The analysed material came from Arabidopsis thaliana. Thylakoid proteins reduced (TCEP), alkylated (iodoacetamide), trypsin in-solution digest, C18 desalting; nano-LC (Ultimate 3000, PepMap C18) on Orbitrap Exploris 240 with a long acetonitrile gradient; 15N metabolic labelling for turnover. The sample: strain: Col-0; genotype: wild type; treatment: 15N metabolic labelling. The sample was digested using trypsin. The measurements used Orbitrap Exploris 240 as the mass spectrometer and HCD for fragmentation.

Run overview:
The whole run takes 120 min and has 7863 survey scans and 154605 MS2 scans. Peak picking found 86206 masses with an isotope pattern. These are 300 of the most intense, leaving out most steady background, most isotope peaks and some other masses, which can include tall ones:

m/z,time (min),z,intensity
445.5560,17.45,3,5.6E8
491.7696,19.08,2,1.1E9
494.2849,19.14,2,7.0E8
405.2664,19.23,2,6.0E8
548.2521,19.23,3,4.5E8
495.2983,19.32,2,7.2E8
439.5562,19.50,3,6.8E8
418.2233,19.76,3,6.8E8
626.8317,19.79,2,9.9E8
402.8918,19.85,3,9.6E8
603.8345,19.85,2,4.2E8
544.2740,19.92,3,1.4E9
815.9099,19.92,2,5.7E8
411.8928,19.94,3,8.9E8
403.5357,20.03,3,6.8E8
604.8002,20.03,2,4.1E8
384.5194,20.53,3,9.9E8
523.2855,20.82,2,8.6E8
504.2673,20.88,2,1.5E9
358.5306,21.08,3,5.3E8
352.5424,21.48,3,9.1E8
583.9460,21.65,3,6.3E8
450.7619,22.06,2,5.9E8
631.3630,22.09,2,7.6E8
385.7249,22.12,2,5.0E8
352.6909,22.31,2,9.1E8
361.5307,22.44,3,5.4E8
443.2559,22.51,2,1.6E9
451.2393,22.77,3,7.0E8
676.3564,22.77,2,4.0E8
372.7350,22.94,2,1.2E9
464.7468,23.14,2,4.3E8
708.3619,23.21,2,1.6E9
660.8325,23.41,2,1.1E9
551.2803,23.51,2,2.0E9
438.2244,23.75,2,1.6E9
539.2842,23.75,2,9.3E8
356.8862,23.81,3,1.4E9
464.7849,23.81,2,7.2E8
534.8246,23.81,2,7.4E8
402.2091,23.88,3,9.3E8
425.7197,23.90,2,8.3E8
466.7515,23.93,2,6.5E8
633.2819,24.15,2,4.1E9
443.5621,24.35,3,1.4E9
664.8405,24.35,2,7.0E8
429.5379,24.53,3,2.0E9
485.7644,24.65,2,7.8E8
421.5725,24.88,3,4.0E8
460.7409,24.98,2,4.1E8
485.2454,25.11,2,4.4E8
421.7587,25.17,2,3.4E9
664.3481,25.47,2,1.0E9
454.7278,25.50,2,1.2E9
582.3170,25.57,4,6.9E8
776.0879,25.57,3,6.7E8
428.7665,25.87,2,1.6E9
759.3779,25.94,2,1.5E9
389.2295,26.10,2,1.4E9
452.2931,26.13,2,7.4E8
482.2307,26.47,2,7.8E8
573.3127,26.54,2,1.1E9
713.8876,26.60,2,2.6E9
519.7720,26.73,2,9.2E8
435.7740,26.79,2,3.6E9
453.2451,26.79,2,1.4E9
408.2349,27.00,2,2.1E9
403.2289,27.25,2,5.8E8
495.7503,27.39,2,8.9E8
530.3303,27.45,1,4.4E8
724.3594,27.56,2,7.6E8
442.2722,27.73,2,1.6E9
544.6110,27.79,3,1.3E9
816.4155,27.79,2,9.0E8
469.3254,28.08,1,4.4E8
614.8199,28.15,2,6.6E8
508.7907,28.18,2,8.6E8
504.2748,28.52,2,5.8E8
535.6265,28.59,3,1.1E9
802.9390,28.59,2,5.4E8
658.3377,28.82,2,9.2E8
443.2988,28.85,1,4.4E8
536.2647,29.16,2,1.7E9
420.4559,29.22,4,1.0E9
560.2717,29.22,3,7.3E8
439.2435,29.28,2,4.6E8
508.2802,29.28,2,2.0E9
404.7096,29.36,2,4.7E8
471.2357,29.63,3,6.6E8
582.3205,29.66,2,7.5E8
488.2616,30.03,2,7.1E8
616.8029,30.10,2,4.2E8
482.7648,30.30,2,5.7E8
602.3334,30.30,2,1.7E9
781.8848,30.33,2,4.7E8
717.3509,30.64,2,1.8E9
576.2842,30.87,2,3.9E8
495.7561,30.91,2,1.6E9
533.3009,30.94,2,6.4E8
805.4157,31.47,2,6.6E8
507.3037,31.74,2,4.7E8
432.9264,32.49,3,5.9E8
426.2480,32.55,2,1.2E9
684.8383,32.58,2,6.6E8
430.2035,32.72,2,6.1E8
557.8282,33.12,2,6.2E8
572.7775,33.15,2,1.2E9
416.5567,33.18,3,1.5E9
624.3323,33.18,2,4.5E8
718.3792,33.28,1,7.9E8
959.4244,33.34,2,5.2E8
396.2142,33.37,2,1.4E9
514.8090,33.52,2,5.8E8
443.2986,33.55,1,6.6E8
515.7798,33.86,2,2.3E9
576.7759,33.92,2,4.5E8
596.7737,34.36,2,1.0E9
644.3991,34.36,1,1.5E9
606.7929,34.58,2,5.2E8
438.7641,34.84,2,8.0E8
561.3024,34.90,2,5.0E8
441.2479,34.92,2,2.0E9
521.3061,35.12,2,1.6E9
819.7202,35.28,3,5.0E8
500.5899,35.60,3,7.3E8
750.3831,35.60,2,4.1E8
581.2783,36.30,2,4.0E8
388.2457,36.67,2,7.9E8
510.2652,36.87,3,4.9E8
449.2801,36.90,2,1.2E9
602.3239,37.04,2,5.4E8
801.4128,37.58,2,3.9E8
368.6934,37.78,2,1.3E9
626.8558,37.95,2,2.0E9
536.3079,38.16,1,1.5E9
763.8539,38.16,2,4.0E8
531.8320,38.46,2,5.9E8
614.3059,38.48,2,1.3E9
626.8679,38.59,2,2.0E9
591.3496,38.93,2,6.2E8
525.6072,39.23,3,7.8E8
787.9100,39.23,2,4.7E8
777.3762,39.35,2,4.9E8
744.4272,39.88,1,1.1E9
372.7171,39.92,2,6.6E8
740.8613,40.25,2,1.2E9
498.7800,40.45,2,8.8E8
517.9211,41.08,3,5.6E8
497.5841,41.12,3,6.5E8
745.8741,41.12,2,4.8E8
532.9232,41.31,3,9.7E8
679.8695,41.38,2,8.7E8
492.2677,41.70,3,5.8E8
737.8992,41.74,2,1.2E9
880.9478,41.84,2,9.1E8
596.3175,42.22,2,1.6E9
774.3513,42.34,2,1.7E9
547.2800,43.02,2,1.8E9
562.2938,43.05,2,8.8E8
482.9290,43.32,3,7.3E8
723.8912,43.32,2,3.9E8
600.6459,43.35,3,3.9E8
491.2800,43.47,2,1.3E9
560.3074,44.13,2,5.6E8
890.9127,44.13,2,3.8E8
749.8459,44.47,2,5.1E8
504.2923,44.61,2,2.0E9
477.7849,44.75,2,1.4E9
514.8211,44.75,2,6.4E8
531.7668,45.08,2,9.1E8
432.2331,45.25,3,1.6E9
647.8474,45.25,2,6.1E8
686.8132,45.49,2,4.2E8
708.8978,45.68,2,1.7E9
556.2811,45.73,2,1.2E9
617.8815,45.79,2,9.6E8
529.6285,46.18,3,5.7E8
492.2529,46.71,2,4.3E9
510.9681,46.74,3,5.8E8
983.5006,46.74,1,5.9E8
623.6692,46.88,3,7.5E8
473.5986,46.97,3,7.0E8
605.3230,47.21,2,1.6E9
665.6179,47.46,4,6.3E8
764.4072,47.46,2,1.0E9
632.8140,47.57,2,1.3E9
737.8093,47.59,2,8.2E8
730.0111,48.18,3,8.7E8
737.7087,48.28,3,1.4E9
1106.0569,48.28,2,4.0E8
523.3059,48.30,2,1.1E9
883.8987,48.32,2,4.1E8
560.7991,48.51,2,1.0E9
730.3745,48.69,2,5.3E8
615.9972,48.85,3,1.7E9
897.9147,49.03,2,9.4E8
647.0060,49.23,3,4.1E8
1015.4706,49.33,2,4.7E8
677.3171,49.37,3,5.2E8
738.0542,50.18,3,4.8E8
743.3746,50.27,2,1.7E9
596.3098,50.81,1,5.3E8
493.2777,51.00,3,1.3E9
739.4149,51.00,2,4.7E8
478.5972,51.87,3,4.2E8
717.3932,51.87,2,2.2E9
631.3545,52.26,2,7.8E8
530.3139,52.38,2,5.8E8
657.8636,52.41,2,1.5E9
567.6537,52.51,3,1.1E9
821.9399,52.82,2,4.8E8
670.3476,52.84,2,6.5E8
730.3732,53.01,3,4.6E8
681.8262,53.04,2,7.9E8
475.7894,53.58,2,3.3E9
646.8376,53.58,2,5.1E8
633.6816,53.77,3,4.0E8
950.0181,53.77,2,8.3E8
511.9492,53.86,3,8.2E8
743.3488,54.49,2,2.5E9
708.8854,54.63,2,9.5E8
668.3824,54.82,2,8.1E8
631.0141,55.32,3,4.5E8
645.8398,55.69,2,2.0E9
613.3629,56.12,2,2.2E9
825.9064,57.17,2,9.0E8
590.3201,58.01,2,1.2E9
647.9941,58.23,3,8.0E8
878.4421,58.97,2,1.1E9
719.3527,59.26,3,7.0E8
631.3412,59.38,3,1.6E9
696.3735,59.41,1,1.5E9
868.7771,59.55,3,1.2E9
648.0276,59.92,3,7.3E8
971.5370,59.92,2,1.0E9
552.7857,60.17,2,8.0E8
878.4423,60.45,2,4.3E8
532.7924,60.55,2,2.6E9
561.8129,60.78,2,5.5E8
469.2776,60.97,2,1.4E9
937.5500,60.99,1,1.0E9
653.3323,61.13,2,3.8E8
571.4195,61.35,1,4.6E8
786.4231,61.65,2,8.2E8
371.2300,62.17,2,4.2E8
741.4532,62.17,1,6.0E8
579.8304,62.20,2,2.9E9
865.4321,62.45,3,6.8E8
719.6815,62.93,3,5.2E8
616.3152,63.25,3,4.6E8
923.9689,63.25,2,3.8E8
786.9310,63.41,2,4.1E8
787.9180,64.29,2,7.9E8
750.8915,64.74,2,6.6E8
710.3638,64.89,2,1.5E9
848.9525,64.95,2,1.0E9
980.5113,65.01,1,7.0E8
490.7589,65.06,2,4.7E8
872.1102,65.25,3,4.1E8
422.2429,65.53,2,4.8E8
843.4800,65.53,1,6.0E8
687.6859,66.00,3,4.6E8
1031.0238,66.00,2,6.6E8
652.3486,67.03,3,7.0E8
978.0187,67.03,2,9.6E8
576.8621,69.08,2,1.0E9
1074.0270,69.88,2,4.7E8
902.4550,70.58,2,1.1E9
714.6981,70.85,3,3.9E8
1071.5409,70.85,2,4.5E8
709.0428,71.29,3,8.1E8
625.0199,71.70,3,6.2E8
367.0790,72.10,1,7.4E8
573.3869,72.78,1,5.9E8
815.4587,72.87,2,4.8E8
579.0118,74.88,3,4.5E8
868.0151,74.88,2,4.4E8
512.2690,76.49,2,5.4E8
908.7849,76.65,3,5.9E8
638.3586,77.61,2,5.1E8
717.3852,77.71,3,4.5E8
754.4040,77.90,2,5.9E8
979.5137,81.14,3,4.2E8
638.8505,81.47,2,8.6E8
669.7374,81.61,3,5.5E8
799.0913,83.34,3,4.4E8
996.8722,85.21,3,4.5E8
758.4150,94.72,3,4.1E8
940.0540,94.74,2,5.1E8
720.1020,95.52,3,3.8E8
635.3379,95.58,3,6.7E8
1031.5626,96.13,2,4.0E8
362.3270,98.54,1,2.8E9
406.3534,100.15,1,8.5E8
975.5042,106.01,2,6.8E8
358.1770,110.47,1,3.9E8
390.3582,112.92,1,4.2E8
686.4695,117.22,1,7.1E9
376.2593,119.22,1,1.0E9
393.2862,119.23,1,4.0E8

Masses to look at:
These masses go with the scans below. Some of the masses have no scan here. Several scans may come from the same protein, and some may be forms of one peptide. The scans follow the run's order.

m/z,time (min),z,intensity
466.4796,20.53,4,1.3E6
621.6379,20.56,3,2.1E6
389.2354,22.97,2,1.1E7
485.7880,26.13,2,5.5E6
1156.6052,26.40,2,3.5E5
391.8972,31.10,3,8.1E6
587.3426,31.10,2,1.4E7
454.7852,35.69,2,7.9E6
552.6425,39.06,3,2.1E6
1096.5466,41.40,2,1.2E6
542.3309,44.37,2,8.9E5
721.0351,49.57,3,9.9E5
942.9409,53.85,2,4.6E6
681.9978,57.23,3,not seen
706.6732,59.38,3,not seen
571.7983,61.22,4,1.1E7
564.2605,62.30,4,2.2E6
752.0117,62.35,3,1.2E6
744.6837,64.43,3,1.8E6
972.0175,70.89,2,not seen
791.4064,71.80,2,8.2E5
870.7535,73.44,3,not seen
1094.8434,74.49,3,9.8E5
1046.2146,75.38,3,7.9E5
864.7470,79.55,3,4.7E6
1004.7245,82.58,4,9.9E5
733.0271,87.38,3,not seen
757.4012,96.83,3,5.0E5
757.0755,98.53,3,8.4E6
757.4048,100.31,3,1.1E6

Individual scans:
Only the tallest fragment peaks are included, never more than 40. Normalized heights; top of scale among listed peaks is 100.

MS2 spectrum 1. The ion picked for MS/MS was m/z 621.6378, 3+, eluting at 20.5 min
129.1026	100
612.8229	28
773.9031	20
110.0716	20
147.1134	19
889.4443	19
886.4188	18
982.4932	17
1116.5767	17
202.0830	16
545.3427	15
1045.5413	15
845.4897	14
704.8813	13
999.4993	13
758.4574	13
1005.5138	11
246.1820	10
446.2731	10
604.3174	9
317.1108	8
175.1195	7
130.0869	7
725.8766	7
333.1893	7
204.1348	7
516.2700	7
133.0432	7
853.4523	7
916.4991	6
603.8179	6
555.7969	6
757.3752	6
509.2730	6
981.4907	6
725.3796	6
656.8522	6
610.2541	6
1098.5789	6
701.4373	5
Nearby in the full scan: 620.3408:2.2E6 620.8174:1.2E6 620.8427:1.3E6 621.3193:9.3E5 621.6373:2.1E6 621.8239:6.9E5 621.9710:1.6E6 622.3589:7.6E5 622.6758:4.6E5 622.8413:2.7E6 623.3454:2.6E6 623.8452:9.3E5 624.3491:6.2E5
Plausible peptides:
1) SNDPHGLHC(+57.02)SGGVVLASR (confidence 99%)
Source protein: V-type proton ATPase subunit E1 (VHA-E1, Q39258)
Annotation: 110.0716 (immonium H) | 133.0432 (immonium C(cam)) | 175.1195 (y1+) | 202.0830 (b2+) | 317.1108 (b3+) | 333.1893 (y3+) | 446.2731 (y4+) | 516.2700 (y15+++) | 545.3427 (y5+) | 610.2541 (b12++) | 656.8522 (y13++) | 701.4373 (y7+) | 725.3796 (y14++) | 725.8766 (y14++ isotope) | 758.4574 (y8+) | 773.9031 (y15++) | 845.4897 (y9+) | 1005.5138 (y10+)

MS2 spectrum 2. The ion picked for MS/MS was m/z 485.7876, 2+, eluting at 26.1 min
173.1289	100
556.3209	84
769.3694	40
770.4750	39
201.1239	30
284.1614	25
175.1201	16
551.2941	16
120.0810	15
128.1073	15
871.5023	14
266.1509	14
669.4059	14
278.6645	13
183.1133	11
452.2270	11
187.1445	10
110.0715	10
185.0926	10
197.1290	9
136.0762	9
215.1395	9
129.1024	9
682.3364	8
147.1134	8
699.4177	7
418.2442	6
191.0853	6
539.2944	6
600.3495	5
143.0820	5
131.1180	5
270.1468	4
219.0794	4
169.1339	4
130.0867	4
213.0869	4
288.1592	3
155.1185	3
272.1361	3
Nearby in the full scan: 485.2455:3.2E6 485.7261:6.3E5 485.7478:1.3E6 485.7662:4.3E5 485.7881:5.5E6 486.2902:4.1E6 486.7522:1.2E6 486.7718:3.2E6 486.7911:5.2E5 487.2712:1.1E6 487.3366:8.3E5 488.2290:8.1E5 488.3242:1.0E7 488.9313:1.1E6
Plausible peptides:
1) VTTLPNGLR (confidence 99%)
Source protein: Probable mitochondrial-processing peptidase subunit beta, mitochondrial (MPPbeta, Q42290)
Annotation: 173.1289 (a2+) | 175.1201 (y1+) | 183.1133 (b2-H2O+) | 187.1445 (TL-CO internal) | 197.1290 (TL-H2O internal) | 201.1239 (b2+) | 215.1395 (TL internal) | 278.6645 (y5++) | 284.1614 (b3-H2O+) | 539.2944 (y5-NH3+) | 556.3209 (y5+) | 669.4059 (y6+) | 871.5023 (y8+)

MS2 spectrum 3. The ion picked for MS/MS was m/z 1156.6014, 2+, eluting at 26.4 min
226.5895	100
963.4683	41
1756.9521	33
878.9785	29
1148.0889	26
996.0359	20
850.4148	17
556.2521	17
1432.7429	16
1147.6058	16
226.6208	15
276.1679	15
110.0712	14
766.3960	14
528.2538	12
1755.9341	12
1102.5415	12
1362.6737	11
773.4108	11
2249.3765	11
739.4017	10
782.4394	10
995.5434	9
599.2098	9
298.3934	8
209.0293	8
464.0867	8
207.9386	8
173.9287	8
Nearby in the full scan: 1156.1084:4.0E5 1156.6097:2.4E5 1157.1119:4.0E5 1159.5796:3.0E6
Plausible peptides:
1) YASPHPILASHN(+0.98)HILSAPETR (confidence 70%)
2) anything else (confidence 30%)
Source protein: Probable mitochondrial-processing peptidase subunit beta, mitochondrial (MPPbeta, Q42290), if the peptide is right
Annotation: 110.0712 (immonium H) | 276.1679 (y2+) | 556.2521 (b5+) | 766.3960 (b7+) | 773.4108 (y7+) | 878.9785 (y16++) | 996.0359 (y18++) | 1147.6058 (parent-H2O++) | 1148.0889 (parent-NH3++) | 1362.6737 (y12+) | 1756.9521 (y16+)

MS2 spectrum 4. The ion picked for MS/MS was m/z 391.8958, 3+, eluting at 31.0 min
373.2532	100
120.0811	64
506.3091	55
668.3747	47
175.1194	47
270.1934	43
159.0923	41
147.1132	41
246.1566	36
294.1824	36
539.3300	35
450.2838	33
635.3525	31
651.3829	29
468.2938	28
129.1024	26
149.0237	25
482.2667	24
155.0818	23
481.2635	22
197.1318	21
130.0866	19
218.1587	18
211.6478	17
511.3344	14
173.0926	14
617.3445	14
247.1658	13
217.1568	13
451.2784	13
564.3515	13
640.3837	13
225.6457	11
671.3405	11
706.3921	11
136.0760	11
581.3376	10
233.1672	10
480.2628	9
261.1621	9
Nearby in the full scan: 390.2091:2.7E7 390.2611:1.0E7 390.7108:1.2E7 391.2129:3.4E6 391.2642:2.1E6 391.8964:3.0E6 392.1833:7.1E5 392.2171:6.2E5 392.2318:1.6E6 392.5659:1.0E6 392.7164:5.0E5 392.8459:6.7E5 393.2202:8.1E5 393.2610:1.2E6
Plausible peptides:
1) RIPTAELFAR (confidence 99%)
Source protein: Probable mitochondrial-processing peptidase subunit beta, mitochondrial (MPPbeta, Q42290)
Annotation: 120.0811 (immonium F) | 155.0818 (TA-H2O internal) | 173.0926 (TA internal) | 175.1194 (y1+) | 225.6457 (b4-H2O++) | 246.1566 (y2+) | 261.1621 (b5-H2O++) | 270.1934 (b2+) | 450.2838 (b4-H2O+) | 468.2938 (b4+) | 506.3091 (y4+) | 511.3344 (a5+) | 539.3300 (b5+) | 617.3445 (y5-H2O+) | 635.3525 (y5+) | 640.3837 (a6+) | 668.3747 (b6+) | 706.3921 (y6+)

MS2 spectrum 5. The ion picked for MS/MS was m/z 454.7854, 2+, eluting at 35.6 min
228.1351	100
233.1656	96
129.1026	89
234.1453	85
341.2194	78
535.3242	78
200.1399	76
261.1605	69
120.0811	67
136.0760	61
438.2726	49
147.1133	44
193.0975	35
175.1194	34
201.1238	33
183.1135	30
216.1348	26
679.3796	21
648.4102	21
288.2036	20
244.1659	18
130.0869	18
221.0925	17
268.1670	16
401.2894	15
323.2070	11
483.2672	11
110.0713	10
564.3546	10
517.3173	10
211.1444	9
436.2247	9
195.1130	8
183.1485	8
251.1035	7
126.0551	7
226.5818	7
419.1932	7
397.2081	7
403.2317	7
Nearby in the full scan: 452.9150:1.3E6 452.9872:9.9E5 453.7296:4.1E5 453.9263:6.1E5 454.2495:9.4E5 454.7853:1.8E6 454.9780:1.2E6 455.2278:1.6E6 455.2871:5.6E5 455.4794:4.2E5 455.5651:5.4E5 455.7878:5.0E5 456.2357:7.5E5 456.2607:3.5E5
Plausible peptides:
1) IFLPPPPK (confidence 99%)
Source protein: V-type proton ATPase subunit E1 (VHA-E1, Q39258)
Annotation: 120.0811 (immonium F) | 129.1026 (y1-H2O+) | 130.0869 (y1-NH3+) | 147.1133 (y1+) | 183.1485 (LP-CO internal) | 195.1130 (PP internal) | 211.1444 (LP internal) | 233.1656 (a2+) | 244.1659 (y2+) | 261.1605 (b2+) | 268.1670 (y5++) | 323.2070 (y3-H2O+) | 341.2194 (y3+) | 438.2726 (y4+) | 535.3242 (y5+) | 648.4102 (y6+)

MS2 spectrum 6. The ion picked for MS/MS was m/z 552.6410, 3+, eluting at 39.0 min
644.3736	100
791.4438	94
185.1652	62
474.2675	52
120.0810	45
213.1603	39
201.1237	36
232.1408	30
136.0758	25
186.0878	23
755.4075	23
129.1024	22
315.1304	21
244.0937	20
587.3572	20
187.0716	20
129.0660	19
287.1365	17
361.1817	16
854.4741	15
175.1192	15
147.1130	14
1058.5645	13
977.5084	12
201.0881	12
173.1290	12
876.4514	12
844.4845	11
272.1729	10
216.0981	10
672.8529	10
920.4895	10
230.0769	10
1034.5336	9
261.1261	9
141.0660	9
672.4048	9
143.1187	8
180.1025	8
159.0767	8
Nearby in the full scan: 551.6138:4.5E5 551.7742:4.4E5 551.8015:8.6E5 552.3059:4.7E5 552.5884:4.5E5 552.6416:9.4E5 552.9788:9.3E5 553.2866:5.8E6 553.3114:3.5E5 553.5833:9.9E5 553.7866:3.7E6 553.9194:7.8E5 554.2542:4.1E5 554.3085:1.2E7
Plausible peptides:
1) IVVTGGAGFVGSHLVDK (confidence 90%)
Source protein: UDP-glucuronic acid decarboxylase 1 (UXS1, Q8VZC0)
Annotation: 120.0810 (immonium F) | 129.1024 (y1-H2O+) | 147.1130 (y1+) | 185.1652 (a2+) | 186.0878 (GGA internal) | 213.1603 (b2+) | 216.0981 (TGG internal) | 287.1365 (TGGA internal) | 672.8529 (y14++) | 755.4075 (y7+) | 854.4741 (y8+) | 1058.5645 (y10+)

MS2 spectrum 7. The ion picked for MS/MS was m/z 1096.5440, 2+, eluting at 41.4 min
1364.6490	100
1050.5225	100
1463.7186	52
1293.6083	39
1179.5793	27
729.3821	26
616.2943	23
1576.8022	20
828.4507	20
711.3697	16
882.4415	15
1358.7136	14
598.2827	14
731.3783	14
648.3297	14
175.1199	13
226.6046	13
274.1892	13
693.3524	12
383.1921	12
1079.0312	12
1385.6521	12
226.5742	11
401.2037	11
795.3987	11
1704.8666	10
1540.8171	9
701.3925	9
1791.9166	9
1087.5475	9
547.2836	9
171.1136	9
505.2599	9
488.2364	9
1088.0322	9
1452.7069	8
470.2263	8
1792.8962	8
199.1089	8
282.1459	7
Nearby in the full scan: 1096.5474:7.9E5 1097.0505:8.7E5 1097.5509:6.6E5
Plausible peptides:
1) PTTTSQLVANEPASFTGSEVR (confidence 99%)
Source protein: Probable mitochondrial-processing peptidase subunit beta, mitochondrial (MPPbeta, Q42290)
Annotation: 171.1136 (a2+) | 175.1199 (y1+) | 199.1089 (b2+) | 274.1892 (y2+) | 282.1459 (b3-H2O+) | 383.1921 (b4-H2O+) | 401.2037 (b4+) | 470.2263 (b5-H2O+) | 488.2364 (b5+) | 547.2836 (y5+) | 598.2827 (b6-H2O+) | 616.2943 (b6+) | 648.3297 (y6+) | 711.3697 (b7-H2O+) | 729.3821 (b7+) | 795.3987 (y7+) | 828.4507 (b8+) | 882.4415 (y8+) | 1050.5225 (y10+) | 1087.5475 (parent-H2O++) | 1088.0322 (parent-NH3++) | 1179.5793 (y11+) | 1293.6083 (y12+) | 1364.6490 (y13+) | 1463.7186 (y14+) | 1576.8022 (y15+) | 1704.8666 (y16+) | 1791.9166 (y17+)

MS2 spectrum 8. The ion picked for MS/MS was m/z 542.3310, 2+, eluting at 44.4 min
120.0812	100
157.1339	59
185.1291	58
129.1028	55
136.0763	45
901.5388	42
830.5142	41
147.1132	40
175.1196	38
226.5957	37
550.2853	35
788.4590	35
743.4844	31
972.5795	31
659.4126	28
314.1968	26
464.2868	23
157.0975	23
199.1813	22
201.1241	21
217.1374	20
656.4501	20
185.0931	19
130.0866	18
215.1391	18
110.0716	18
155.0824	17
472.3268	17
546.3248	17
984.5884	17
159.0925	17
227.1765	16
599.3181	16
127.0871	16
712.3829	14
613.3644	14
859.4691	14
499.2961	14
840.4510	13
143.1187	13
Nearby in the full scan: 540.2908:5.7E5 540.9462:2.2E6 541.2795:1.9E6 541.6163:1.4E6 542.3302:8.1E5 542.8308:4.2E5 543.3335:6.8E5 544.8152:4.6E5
Plausible peptides:
1) VGPSSLALLAR (confidence 99%)
Source protein: Protein translocase subunit SECA2, chloroplastic (SECA2, D8WUA4)
Annotation: 129.1028 (a2+) | 157.0975 (b2+) | 175.1196 (y1+) | 464.2868 (y9++) | 472.3268 (y4+) | 656.4501 (y6+) | 743.4844 (y7+) | 830.5142 (y8+) | 984.5884 (y10+)

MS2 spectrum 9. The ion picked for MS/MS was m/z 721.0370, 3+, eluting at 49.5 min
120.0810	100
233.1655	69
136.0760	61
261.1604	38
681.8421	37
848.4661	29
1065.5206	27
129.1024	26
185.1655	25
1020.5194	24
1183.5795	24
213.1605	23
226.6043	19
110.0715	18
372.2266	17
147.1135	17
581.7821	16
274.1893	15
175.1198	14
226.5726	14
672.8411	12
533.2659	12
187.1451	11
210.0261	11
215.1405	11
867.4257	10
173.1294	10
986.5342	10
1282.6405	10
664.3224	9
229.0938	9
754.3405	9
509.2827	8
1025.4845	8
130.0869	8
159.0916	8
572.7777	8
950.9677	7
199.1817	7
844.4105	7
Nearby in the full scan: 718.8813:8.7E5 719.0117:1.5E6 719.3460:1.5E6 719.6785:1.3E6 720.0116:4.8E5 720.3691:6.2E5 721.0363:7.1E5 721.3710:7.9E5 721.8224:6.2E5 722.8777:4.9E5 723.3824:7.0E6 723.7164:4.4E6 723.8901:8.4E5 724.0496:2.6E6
Plausible peptides:
1) FLLTSTSEVYGDPLEHPQK (confidence 90%)
Source protein: UDP-glucuronic acid decarboxylase 1 (UXS1, Q8VZC0)
Annotation: 110.0715 (immonium H) | 120.0810 (immonium F) | 129.1024 (y1-H2O+) | 130.0869 (y1-NH3+) | 136.0760 (immonium Y) | 147.1135 (y1+) | 187.1451 (LT-CO internal) | 215.1405 (LT internal) | 233.1655 (a2+) | 261.1604 (b2+) | 372.2266 (y3+) | 509.2827 (y4+) | 848.4661 (y7+) | 950.9677 (y17++) | 1020.5194 (y9+) | 1183.5795 (y10+) | 1282.6405 (y11+)

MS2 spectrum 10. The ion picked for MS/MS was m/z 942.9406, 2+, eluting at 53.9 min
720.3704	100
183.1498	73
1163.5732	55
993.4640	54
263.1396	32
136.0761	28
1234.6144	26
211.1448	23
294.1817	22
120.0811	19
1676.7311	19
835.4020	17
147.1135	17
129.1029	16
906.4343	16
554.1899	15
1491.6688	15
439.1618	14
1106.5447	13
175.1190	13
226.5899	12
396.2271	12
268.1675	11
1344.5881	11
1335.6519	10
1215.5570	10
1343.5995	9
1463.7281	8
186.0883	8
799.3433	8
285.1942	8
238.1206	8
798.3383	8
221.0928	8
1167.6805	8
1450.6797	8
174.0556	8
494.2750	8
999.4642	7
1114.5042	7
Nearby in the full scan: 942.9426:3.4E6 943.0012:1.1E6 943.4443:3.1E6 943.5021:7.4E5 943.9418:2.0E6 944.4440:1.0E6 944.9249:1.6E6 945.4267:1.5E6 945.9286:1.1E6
Plausible peptides:
1) PIGQFETNSIEMEDFK (confidence 90%)
Source protein: Photosynthetic NDH subunit of subcomplex B 5, chloroplastic (PNSB5, Q9FG89)
Annotation: 120.0811 (immonium F) | 129.1029 (y1-H2O+) | 147.1135 (y1+) | 183.1498 (a2+) | 211.1448 (b2+) | 268.1675 (b3+) | 294.1817 (y2+) | 396.2271 (b4+) | 798.3383 (y6+)

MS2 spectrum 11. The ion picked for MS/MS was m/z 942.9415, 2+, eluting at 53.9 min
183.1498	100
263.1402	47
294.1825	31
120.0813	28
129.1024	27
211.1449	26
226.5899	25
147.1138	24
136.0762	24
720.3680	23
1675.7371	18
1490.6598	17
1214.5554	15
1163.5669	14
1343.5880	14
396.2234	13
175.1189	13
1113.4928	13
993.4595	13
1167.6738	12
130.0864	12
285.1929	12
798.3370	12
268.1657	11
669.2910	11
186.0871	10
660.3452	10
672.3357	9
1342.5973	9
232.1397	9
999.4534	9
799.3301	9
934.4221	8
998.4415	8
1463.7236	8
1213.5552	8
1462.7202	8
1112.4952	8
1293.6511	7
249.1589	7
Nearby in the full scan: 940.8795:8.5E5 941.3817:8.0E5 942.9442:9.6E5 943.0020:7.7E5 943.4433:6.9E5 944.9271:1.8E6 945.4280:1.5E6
The same precursor as scan 10 and at about the same time. Shared peaks include that scan's b2+, b3+, b4+, y1+, y2+ and y6+.
Plausible peptides:
1) PIGQFETNSIEMEDFK (confidence 99%)
Source protein: Photosynthetic NDH subunit of subcomplex B 5, chloroplastic (PNSB5, Q9FG89)
Annotation: 120.0813 (immonium F) | 129.1024 (y1-H2O+) | 130.0864 (y1-NH3+) | 147.1138 (y1+) | 183.1498 (a2+) | 186.0871 (GQ internal) | 211.1449 (b2+) | 268.1657 (b3+) | 294.1825 (y2+) | 396.2234 (b4+) | 669.2910 (y5+) | 672.3357 (b6+) | 798.3370 (y6+) | 934.4221 (parent-NH3++) | 998.4415 (y8+) | 999.4534 (y8+ isotope) | 1112.4952 (y9+) | 1213.5552 (y10+) | 1342.5973 (y11+)

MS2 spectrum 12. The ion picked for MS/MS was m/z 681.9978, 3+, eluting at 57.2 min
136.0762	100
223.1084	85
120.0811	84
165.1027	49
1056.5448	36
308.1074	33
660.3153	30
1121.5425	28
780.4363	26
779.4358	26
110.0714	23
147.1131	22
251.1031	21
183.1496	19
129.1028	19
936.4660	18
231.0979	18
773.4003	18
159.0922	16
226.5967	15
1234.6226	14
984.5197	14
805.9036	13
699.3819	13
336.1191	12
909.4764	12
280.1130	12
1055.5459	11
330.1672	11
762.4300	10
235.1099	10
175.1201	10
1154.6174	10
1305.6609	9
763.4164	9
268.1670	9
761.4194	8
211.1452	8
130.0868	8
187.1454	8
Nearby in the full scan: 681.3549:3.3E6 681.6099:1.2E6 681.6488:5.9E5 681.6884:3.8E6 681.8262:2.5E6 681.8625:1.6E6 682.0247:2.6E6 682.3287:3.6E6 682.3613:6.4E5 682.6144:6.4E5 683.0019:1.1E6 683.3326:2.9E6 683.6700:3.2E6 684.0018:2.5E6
Plausible peptides:
1) YGDVWDFTIEKDDIATR (confidence 60%)
2) anything else (confidence 40%)
Source protein: Photosynthetic NDH subunit of subcomplex B 5, chloroplastic (PNSB5, Q9FG89), if the peptide is right
Annotation: 120.0811 (immonium F) | 136.0762 (immonium Y) | 159.0922 (immonium W) | 165.1027 (y3-H2O++) | 175.1201 (y1+) | 336.1191 (b3+)

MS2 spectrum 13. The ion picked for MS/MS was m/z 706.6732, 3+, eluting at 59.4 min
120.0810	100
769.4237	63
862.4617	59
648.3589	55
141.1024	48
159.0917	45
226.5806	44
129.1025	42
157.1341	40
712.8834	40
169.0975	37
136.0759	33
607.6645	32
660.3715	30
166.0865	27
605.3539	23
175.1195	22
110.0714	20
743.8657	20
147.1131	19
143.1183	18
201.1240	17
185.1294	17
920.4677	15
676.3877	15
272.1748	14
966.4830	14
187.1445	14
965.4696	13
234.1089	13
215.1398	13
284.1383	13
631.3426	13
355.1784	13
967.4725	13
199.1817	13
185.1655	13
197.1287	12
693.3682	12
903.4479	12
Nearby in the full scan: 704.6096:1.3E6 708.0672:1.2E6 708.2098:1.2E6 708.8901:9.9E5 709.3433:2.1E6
Plausible peptides: no peptide assigned

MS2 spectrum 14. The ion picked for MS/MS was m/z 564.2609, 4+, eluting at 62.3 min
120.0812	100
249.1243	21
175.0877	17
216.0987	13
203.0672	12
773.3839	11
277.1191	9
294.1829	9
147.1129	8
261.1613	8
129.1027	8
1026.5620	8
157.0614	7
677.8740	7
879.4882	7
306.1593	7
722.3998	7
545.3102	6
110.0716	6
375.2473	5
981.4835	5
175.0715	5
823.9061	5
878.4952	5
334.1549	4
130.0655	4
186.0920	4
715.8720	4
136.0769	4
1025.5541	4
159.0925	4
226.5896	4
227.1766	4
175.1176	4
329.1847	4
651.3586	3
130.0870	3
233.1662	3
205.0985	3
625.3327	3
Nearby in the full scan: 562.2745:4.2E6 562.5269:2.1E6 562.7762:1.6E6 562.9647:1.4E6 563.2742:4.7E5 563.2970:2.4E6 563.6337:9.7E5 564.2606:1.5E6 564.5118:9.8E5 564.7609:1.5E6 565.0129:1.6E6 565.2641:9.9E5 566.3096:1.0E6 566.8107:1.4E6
Plausible peptides:
1) FESDETN(+0.98)GTAHFLEHMIFK (confidence 90%)
Source protein: Probable mitochondrial-processing peptidase subunit beta, mitochondrial (MPPbeta, Q42290)
Annotation: 110.0716 (immonium H) | 120.0812 (immonium F) | 129.1027 (y1-H2O+) | 130.0870 (y1-NH3+) | 147.1129 (y1+) | 175.0715 (SD-CO internal) | 203.0672 (SD internal) | 233.1662 (FL-CO internal) | 249.1243 (a2+) | 261.1613 (FL internal) | 277.1191 (b2+) | 294.1829 (y2+) | 715.8720 (y12++) | 773.3839 (y13++) | 823.9061 (y14++)

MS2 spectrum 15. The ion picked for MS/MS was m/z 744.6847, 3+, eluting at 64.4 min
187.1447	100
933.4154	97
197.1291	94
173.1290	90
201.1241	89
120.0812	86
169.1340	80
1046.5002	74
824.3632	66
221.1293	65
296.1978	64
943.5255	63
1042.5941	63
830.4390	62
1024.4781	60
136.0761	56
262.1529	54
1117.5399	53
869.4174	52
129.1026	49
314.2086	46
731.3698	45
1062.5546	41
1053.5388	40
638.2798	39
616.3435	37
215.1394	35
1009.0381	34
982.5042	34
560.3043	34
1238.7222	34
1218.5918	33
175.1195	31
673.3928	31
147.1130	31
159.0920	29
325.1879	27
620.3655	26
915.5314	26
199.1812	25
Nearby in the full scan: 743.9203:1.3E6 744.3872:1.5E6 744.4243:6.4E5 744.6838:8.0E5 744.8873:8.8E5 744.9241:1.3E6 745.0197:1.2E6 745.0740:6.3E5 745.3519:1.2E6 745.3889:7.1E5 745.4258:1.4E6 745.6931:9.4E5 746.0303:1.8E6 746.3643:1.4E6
Plausible peptides:
1) DKLINDYNTMSIWDFNDK (confidence 60%)
2) anything else (confidence 40%)
Source protein: Photosynthetic NDH subunit of subcomplex B 5, chloroplastic (PNSB5, Q9FG89), if the peptide is right
Annotation: 120.0812 (immonium F) | 129.1026 (y1-H2O+) | 136.0761 (immonium Y) | 147.1130 (y1+) | 159.0920 (immonium W) | 638.2798 (y5+) | 824.3632 (y6+) | 1024.4781 (y8+)

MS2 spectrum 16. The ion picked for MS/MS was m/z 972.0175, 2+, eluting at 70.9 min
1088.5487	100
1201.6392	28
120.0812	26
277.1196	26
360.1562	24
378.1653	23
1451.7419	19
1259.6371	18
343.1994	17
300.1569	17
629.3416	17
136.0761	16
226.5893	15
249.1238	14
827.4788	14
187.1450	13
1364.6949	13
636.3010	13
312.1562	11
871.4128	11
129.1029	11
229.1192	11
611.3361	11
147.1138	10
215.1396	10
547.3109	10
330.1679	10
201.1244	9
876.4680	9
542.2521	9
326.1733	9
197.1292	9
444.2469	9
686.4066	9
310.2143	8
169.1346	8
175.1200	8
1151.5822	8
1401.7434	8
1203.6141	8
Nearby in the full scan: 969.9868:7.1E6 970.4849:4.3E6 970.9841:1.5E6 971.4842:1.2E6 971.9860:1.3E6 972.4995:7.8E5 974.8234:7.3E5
Plausible peptides:
1) DIAISAIGPIQDLPDYNK (confidence 90%)
Source protein: Probable mitochondrial-processing peptidase subunit beta, mitochondrial (MPPbeta, Q42290)
Annotation: 129.1029 (y1-H2O+) | 136.0761 (immonium Y) | 147.1138 (y1+) | 201.1244 (a2+) | 229.1192 (b2+) | 300.1569 (b3+) | 636.3010 (y5+) | 1259.6371 (y11+)

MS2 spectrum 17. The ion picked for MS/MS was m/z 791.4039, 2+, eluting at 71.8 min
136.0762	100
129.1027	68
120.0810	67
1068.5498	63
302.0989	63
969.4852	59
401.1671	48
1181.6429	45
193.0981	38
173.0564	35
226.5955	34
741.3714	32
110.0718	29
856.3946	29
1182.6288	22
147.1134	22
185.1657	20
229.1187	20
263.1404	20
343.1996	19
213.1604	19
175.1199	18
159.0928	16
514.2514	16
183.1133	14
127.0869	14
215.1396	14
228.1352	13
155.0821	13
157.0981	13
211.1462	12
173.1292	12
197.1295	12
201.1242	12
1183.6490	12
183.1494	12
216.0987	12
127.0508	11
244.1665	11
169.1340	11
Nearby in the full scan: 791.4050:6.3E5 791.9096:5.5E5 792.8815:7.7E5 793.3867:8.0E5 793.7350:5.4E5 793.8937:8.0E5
Plausible peptides:
1) GDEVIVIDNFFTGR (confidence 99%)
Source protein: UDP-glucuronic acid decarboxylase 1 (UXS1, Q8VZC0)
Annotation: 120.0810 (immonium F) | 173.0564 (b2+) | 175.1199 (y1+) | 185.1657 (VI-CO internal) | 201.1242 (EV-CO internal) | 213.1604 (VI internal) | 229.1187 (EV internal) | 302.0989 (b3+) | 401.1671 (b4+) | 514.2514 (b5+) | 741.3714 (y6+) | 856.3946 (y7+) | 969.4852 (y8+) | 1068.5498 (y9+) | 1181.6429 (y10+)

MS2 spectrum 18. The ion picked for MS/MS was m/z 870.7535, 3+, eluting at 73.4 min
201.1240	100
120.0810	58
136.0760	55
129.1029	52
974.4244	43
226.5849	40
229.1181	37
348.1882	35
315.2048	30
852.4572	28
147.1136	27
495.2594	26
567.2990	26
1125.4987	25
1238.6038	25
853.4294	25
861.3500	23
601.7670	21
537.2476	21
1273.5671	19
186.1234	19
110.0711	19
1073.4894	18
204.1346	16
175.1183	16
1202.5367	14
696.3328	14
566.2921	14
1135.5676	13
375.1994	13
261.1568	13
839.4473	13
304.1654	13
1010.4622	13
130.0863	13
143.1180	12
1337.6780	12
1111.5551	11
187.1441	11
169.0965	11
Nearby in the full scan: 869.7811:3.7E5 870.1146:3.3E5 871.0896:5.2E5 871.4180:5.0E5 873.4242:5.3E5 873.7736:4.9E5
Plausible peptides: unknown

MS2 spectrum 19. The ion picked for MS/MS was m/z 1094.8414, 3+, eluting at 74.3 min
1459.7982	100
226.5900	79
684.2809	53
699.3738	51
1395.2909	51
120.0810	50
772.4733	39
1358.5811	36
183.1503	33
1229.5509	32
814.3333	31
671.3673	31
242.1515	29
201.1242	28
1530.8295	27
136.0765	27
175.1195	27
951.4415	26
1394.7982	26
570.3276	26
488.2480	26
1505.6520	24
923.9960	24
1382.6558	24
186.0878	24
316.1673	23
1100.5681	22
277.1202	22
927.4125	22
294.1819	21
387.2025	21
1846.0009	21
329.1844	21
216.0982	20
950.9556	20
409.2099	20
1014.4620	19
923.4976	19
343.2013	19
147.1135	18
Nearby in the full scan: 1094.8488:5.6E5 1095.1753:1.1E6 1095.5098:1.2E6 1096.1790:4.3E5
Plausible peptides:
1) AGLSQIEPDINEDPIGQFETNSIEM(+15.99)EDFK (confidence 99%)
Source protein: Photosynthetic NDH subunit of subcomplex B 5, chloroplastic (PNSB5, Q9FG89)
Annotation: 120.0810 (immonium F) | 147.1135 (y1+) | 242.1515 (b3+) | 294.1819 (y2+) | 329.1844 (b4+) | 409.2099 (y3+) | 570.3276 (b6+) | 699.3738 (b7+) | 814.3333 (y6+) | 927.4125 (y7+) | 950.9556 (y16++) | 1014.4620 (y8+) | 1229.5509 (y10+) | 1358.5811 (y11+) | 1382.6558 (b13+) | 1505.6520 (y12+)

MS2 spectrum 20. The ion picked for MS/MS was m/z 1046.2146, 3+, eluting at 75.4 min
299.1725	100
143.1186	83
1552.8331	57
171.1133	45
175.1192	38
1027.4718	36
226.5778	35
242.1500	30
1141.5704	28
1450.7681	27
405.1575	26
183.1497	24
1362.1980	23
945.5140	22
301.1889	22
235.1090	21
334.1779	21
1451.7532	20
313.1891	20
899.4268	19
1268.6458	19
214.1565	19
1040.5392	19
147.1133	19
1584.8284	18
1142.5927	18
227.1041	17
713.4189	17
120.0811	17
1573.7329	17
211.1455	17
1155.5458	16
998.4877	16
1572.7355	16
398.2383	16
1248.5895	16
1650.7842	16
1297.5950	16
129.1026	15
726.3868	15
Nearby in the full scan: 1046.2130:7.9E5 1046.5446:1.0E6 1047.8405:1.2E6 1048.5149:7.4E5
Plausible peptides:
1) YAVIC(+57.02)QENGLVPIVEPEILVDGSHDIQK picked at isotope +1 (confidence 35%)
2) YAVIC(+57.02)QEN(+0.98)GLVPIVEPEILVDGSHDIQK (confidence 20%)
3) anything else (confidence 45%)
Source protein: Fructose-bisphosphate aldolase 8, cytosolic (FBA8, Q9LF98) (or a close relative), if the peptide is right
Annotation (best match): 129.1026 (y1-H2O+) | 147.1133 (y1+) | 235.1090 (b2+) | 334.1779 (b3+) | 899.4268 (y8+) | 998.4877 (y9+) | 1450.7681 (y13+)

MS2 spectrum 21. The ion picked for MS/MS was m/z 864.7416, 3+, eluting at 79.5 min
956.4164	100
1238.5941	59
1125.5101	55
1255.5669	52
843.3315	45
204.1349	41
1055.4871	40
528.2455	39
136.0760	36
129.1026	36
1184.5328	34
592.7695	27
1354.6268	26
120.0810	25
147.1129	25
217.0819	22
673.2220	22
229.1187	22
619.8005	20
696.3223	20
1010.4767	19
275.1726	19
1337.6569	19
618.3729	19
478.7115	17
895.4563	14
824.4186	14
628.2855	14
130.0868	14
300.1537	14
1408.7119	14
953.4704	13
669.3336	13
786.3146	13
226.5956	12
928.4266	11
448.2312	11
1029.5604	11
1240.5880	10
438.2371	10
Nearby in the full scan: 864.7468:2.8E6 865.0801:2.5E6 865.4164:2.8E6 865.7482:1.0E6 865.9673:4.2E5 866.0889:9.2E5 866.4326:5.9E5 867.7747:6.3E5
Plausible peptides:
1) C(+39.99)REEDLGLVEAVLDDAKEEYAGK (confidence 70%)
2) anything else (confidence 30%)
Source protein: V-type proton ATPase subunit E1 (VHA-E1, Q39258), if the peptide is right
Annotation: 129.1026 (y1-H2O+) | 130.0868 (y1-NH3+) | 136.0760 (immonium Y) | 147.1129 (y1+) | 204.1349 (y2+) | 229.1187 (DL internal) | 275.1726 (y3+) | 300.1537 (VEA internal) | 438.2371 (y4+) | 448.2312 (y8++) | 478.7115 (b8++) | 528.2455 (b9++) | 592.7695 (b10++) | 619.8005 (y11++) | 628.2855 (b11++) | 669.3336 (y12++) | 673.2220 (b5+) | 696.3223 (y6+) | 786.3146 (b6+) | 824.4186 (y7+) | 843.3315 (b7+) | 895.4563 (y8+) | 928.4266 (a8+) | 956.4164 (b8+) | 1010.4767 (y9+) | 1055.4871 (b9+) | 1125.5101 (y10+) | 1184.5328 (b10+) | 1238.5941 (y11+) | 1255.5669 (b11+) | 1337.6569 (y12+) | 1354.6268 (b12+) | 1408.7119 (y13+)

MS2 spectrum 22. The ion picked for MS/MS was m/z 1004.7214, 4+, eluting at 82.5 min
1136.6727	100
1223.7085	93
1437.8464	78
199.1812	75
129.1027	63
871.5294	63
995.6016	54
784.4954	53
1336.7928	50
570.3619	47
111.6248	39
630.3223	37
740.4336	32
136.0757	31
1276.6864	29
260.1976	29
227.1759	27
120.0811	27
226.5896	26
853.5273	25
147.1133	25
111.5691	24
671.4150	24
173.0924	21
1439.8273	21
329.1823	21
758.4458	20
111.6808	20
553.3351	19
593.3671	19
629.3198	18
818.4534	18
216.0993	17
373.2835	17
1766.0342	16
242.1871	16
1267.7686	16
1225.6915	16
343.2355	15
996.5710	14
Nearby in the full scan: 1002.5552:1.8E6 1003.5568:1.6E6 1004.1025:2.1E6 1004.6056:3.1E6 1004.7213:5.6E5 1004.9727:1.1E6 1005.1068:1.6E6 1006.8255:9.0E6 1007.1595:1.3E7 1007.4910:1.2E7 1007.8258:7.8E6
Plausible peptides: not identified

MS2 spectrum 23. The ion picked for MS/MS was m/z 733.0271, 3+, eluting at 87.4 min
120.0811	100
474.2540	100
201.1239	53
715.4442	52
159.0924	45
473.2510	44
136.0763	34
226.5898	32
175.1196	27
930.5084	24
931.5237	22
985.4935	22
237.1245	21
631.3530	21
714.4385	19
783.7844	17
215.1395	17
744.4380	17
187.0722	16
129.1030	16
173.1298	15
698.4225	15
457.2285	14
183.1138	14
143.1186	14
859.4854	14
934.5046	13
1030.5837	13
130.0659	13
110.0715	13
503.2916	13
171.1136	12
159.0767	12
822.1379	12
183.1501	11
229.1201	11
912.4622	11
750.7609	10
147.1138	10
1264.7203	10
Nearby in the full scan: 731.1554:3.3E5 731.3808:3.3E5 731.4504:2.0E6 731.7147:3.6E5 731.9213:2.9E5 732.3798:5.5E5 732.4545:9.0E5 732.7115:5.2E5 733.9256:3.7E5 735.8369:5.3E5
Plausible peptides:
1) EVASDASLHDFLDSFLQFR (confidence 60%)
2) anything else (confidence 40%)
Source protein: hypothetical protein (AT9943_LOCUS2334, A0A7G2DX04), if the peptide is right
Annotation: 110.0715 (immonium H) | 120.0811 (immonium F) | 175.1196 (y1+) | 201.1239 (a2+) | 229.1201 (b2+) | 912.4622 (y7+)

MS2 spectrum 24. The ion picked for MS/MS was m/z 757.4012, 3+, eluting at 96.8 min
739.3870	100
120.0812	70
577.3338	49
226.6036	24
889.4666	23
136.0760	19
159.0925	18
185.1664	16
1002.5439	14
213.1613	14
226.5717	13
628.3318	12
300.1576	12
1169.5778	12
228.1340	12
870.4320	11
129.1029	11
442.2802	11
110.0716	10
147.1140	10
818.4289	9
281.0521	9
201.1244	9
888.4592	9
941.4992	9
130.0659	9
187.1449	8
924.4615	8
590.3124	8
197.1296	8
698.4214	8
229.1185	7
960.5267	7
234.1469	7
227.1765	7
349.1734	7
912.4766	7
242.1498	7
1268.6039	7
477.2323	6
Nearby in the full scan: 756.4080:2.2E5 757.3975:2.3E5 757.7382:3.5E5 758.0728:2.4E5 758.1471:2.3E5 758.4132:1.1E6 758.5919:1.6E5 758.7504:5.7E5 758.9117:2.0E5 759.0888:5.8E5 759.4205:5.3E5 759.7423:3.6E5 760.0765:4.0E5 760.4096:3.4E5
Plausible peptides:
1) VLDSNVNQALDVLADILQN(+0.98)SK (confidence 95%)
Source protein: Probable mitochondrial-processing peptidase subunit beta, mitochondrial (MPPbeta, Q42290)
Annotation: 129.1029 (y1-H2O+) | 147.1140 (y1+) | 185.1664 (a2+) | 213.1613 (b2+) | 234.1469 (y2+) | 300.1576 (ALD internal) | 349.1734 (y3+) | 477.2323 (y4+) | 590.3124 (y5+) | 628.3318 (b6+) | 818.4289 (y7+) | 870.4320 (b8+) | 889.4666 (y8+) | 1002.5439 (y9+) | 1169.5778 (b11+)

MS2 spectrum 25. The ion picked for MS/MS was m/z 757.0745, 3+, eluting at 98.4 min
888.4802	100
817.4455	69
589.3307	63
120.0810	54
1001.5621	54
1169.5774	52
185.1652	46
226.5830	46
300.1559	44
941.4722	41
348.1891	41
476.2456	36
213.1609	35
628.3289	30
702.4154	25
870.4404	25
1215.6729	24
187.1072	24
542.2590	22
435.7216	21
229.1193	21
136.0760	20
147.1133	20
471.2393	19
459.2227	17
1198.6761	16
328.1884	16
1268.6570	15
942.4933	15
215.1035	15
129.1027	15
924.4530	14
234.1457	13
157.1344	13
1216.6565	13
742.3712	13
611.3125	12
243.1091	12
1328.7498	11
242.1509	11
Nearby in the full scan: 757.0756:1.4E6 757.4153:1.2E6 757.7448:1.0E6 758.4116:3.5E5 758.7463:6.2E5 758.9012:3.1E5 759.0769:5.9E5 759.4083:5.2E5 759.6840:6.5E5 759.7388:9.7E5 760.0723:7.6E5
Compared with scan 24, the neutral mass is about 0.98 Da lighter. Shared peaks include that scan's b2+, b6+, b8+, b11+, y1+ and y2+. Shifted by that mass: that scan's y3+ to 348.1891, y4+ to 476.2456, y5+ to 589.3307, y7+ to 817.4455, y8+ to 888.4802.
Plausible peptides:
1) VLDSNVNQALDVLADILQNSK (confidence 99%)
Source protein: Probable mitochondrial-processing peptidase subunit beta, mitochondrial (MPPbeta, Q42290)
Annotation: 129.1027 (y1-H2O+) | 147.1133 (y1+) | 185.1652 (a2+) | 187.1072 (DV-CO internal) | 213.1609 (b2+) | 215.1035 (DV internal) | 229.1193 (LD internal) | 234.1457 (y2+) | 242.1509 (LQ internal) | 243.1091 (NQ internal) | 300.1559 (ALD internal) | 328.1884 (b3+) | 348.1891 (y3+) | 459.2227 (y4-NH3+) | 476.2456 (y4+) | 589.3307 (y5+) | 611.3125 (b6-NH3+) | 628.3289 (b6+) | 702.4154 (y6+) | 742.3712 (b7+) | 817.4455 (y7+) | 870.4404 (b8+) | 888.4802 (y8+) | 924.4530 (b9-NH3+) | 941.4722 (b9+) | 1001.5621 (y9+) | 1169.5774 (b11+) | 1215.6729 (y11+) | 1268.6570 (b12+) | 1328.7498 (y12+)

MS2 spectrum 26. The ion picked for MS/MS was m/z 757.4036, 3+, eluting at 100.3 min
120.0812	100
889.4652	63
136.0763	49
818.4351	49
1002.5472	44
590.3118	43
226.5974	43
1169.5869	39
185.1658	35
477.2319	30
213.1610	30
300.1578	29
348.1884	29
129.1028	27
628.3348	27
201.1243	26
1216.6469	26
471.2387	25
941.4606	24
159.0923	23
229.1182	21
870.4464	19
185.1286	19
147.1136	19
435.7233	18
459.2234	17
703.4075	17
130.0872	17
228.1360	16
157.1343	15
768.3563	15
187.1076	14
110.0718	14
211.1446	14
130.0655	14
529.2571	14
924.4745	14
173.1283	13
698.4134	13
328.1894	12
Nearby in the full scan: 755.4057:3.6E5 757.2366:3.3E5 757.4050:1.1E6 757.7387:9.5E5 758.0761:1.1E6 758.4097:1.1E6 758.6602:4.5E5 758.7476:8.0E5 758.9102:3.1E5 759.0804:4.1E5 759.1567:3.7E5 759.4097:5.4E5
Same precursor as scan 24, but 4 min later. A modification may sit on another residue here, which would move the fragments between the two sites. The peaks in common include that scan's b8+, b11+, y1+, y4+, y5+, y7+, y8+ and y9+.
Plausible peptides:
1) VLDSNVNQALDVLADILQ(+0.98)NSK (confidence 95%)
Source protein: Probable mitochondrial-processing peptidase subunit beta, mitochondrial (MPPbeta, Q42290)
Annotation: 129.1028 (y1-H2O+) | 130.0872 (y1-NH3+) | 147.1136 (y1+) | 157.1343 (AL-CO internal) | 185.1286 (AL internal) | 185.1658 (a2+) | 201.1243 (LD-CO internal) | 213.1610 (b2+) | 229.1182 (LD internal) | 300.1578 (ALD internal) | 328.1894 (b3+) | 348.1884 (y3+) | 459.2234 (y4-H2O+) | 477.2319 (y4+) | 529.2571 (b5+) | 590.3118 (y5+) | 628.3348 (b6+) | 703.4075 (y6+) | 818.4351 (y7+) | 870.4464 (b8+) | 889.4652 (y8+) | 941.4606 (b9+) | 1002.5472 (y9+) | 1169.5869 (b11+) | 1216.6469 (y11+)

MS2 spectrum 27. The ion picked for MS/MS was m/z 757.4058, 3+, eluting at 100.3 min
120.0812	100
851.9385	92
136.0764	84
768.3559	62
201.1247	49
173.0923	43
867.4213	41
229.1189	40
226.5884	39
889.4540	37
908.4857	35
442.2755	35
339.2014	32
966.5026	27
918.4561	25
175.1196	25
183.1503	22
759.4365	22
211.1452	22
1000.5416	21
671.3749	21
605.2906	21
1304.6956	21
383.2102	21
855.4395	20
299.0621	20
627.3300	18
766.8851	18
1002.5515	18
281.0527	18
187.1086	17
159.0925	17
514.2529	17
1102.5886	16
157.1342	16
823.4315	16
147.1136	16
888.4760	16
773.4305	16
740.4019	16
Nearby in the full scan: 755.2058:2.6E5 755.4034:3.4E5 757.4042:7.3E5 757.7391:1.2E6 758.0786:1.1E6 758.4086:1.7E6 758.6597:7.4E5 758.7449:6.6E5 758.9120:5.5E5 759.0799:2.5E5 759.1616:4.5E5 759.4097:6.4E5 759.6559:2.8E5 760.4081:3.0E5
Plausible peptides: unidentified

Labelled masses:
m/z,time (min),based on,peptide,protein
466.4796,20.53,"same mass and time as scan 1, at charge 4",SNDPHGLHC(+57.02)SGGVVLASR,VHA-E1
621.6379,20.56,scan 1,SNDPHGLHC(+57.02)SGGVVLASR,VHA-E1
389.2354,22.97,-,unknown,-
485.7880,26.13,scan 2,VTTLPNGLR,MPPbeta
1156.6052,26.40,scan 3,YASPHPILASHN(+0.98)HILSAPETR (uncertain),"MPPbeta, if the peptide is right"
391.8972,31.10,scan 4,RIPTAELFAR,MPPbeta
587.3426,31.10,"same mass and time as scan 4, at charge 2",RIPTAELFAR,MPPbeta
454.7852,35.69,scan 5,IFLPPPPK,VHA-E1
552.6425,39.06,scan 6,IVVTGGAGFVGSHLVDK,UXS1
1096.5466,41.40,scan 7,PTTTSQLVANEPASFTGSEVR,MPPbeta
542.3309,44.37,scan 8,VGPSSLALLAR,SECA2
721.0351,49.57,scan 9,FLLTSTSEVYGDPLEHPQK,UXS1
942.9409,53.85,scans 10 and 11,PIGQFETNSIEMEDFK,PNSB5
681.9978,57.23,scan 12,YGDVWDFTIEKDDIATR (uncertain),"PNSB5, if the peptide is right"
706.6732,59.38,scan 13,unknown,-
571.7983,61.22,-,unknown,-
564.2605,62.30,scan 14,FESDETN(+0.98)GTAHFLEHMIFK,MPPbeta
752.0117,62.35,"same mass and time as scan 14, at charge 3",FESDETN(+0.98)GTAHFLEHMIFK,MPPbeta
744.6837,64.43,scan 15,DKLINDYNTMSIWDFNDK (uncertain),"PNSB5, if the peptide is right"
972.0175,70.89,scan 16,DIAISAIGPIQDLPDYNK,MPPbeta
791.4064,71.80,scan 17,GDEVIVIDNFFTGR,UXS1
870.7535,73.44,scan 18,unknown,-
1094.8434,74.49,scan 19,AGLSQIEPDINEDPIGQFETNSIEM(+15.99)EDFK,PNSB5
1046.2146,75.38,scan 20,YAVIC(+57.02)QENGLVPIVEPEILVDGSHDIQK picked at isotope +1 (only a guess),"FBA8 (or a close relative), if the peptide is right"
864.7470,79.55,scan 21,C(+39.99)REEDLGLVEAVLDDAKEEYAGK (uncertain),"VHA-E1, if the peptide is right"
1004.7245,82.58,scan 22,unknown,-
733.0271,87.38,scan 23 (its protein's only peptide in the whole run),EVASDASLHDFLDSFLQFR (uncertain),"hypothetical protein (A0A7G2DX04), if the peptide is right (rests on one peptide)"
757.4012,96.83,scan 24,VLDSNVNQALDVLADILQN(+0.98)SK,MPPbeta
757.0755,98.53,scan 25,VLDSNVNQALDVLADILQNSK,MPPbeta
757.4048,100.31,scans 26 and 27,VLDSNVNQALDVLADILQ(+0.98)NSK,MPPbeta

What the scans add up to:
- Scans 1 and 5: 2 peptides of V-type proton ATPase subunit E1 (VHA-E1, Q39258). These scans cover residues 170-195 of its 230 residues. Scan 21 may belong here too.
- Scans 2, 4, 7, 14, 16, 24, 25 and 26: 6 peptides of Probable mitochondrial-processing peptidase subunit beta, mitochondrial (MPPbeta, Q42290). These scans cover residues 99-107, 131-149, 185-205, 307-327, 474-483 and 504-521 of its 531 residues. Scan 3 may belong here too.
- Scans 6, 9 and 17: 3 peptides of UDP-glucuronic acid decarboxylase 1 (UXS1, Q8VZC0). These scans cover residues 122-138, 143-156 and 228-246 of its 435 residues.
- Scans 10, 11 and 19: 2 peptides of Photosynthetic NDH subunit of subcomplex B 5, chloroplastic (PNSB5, Q9FG89). These scans cover residues 50-78 of its 212 residues. Scans 12 and 15 may belong here too.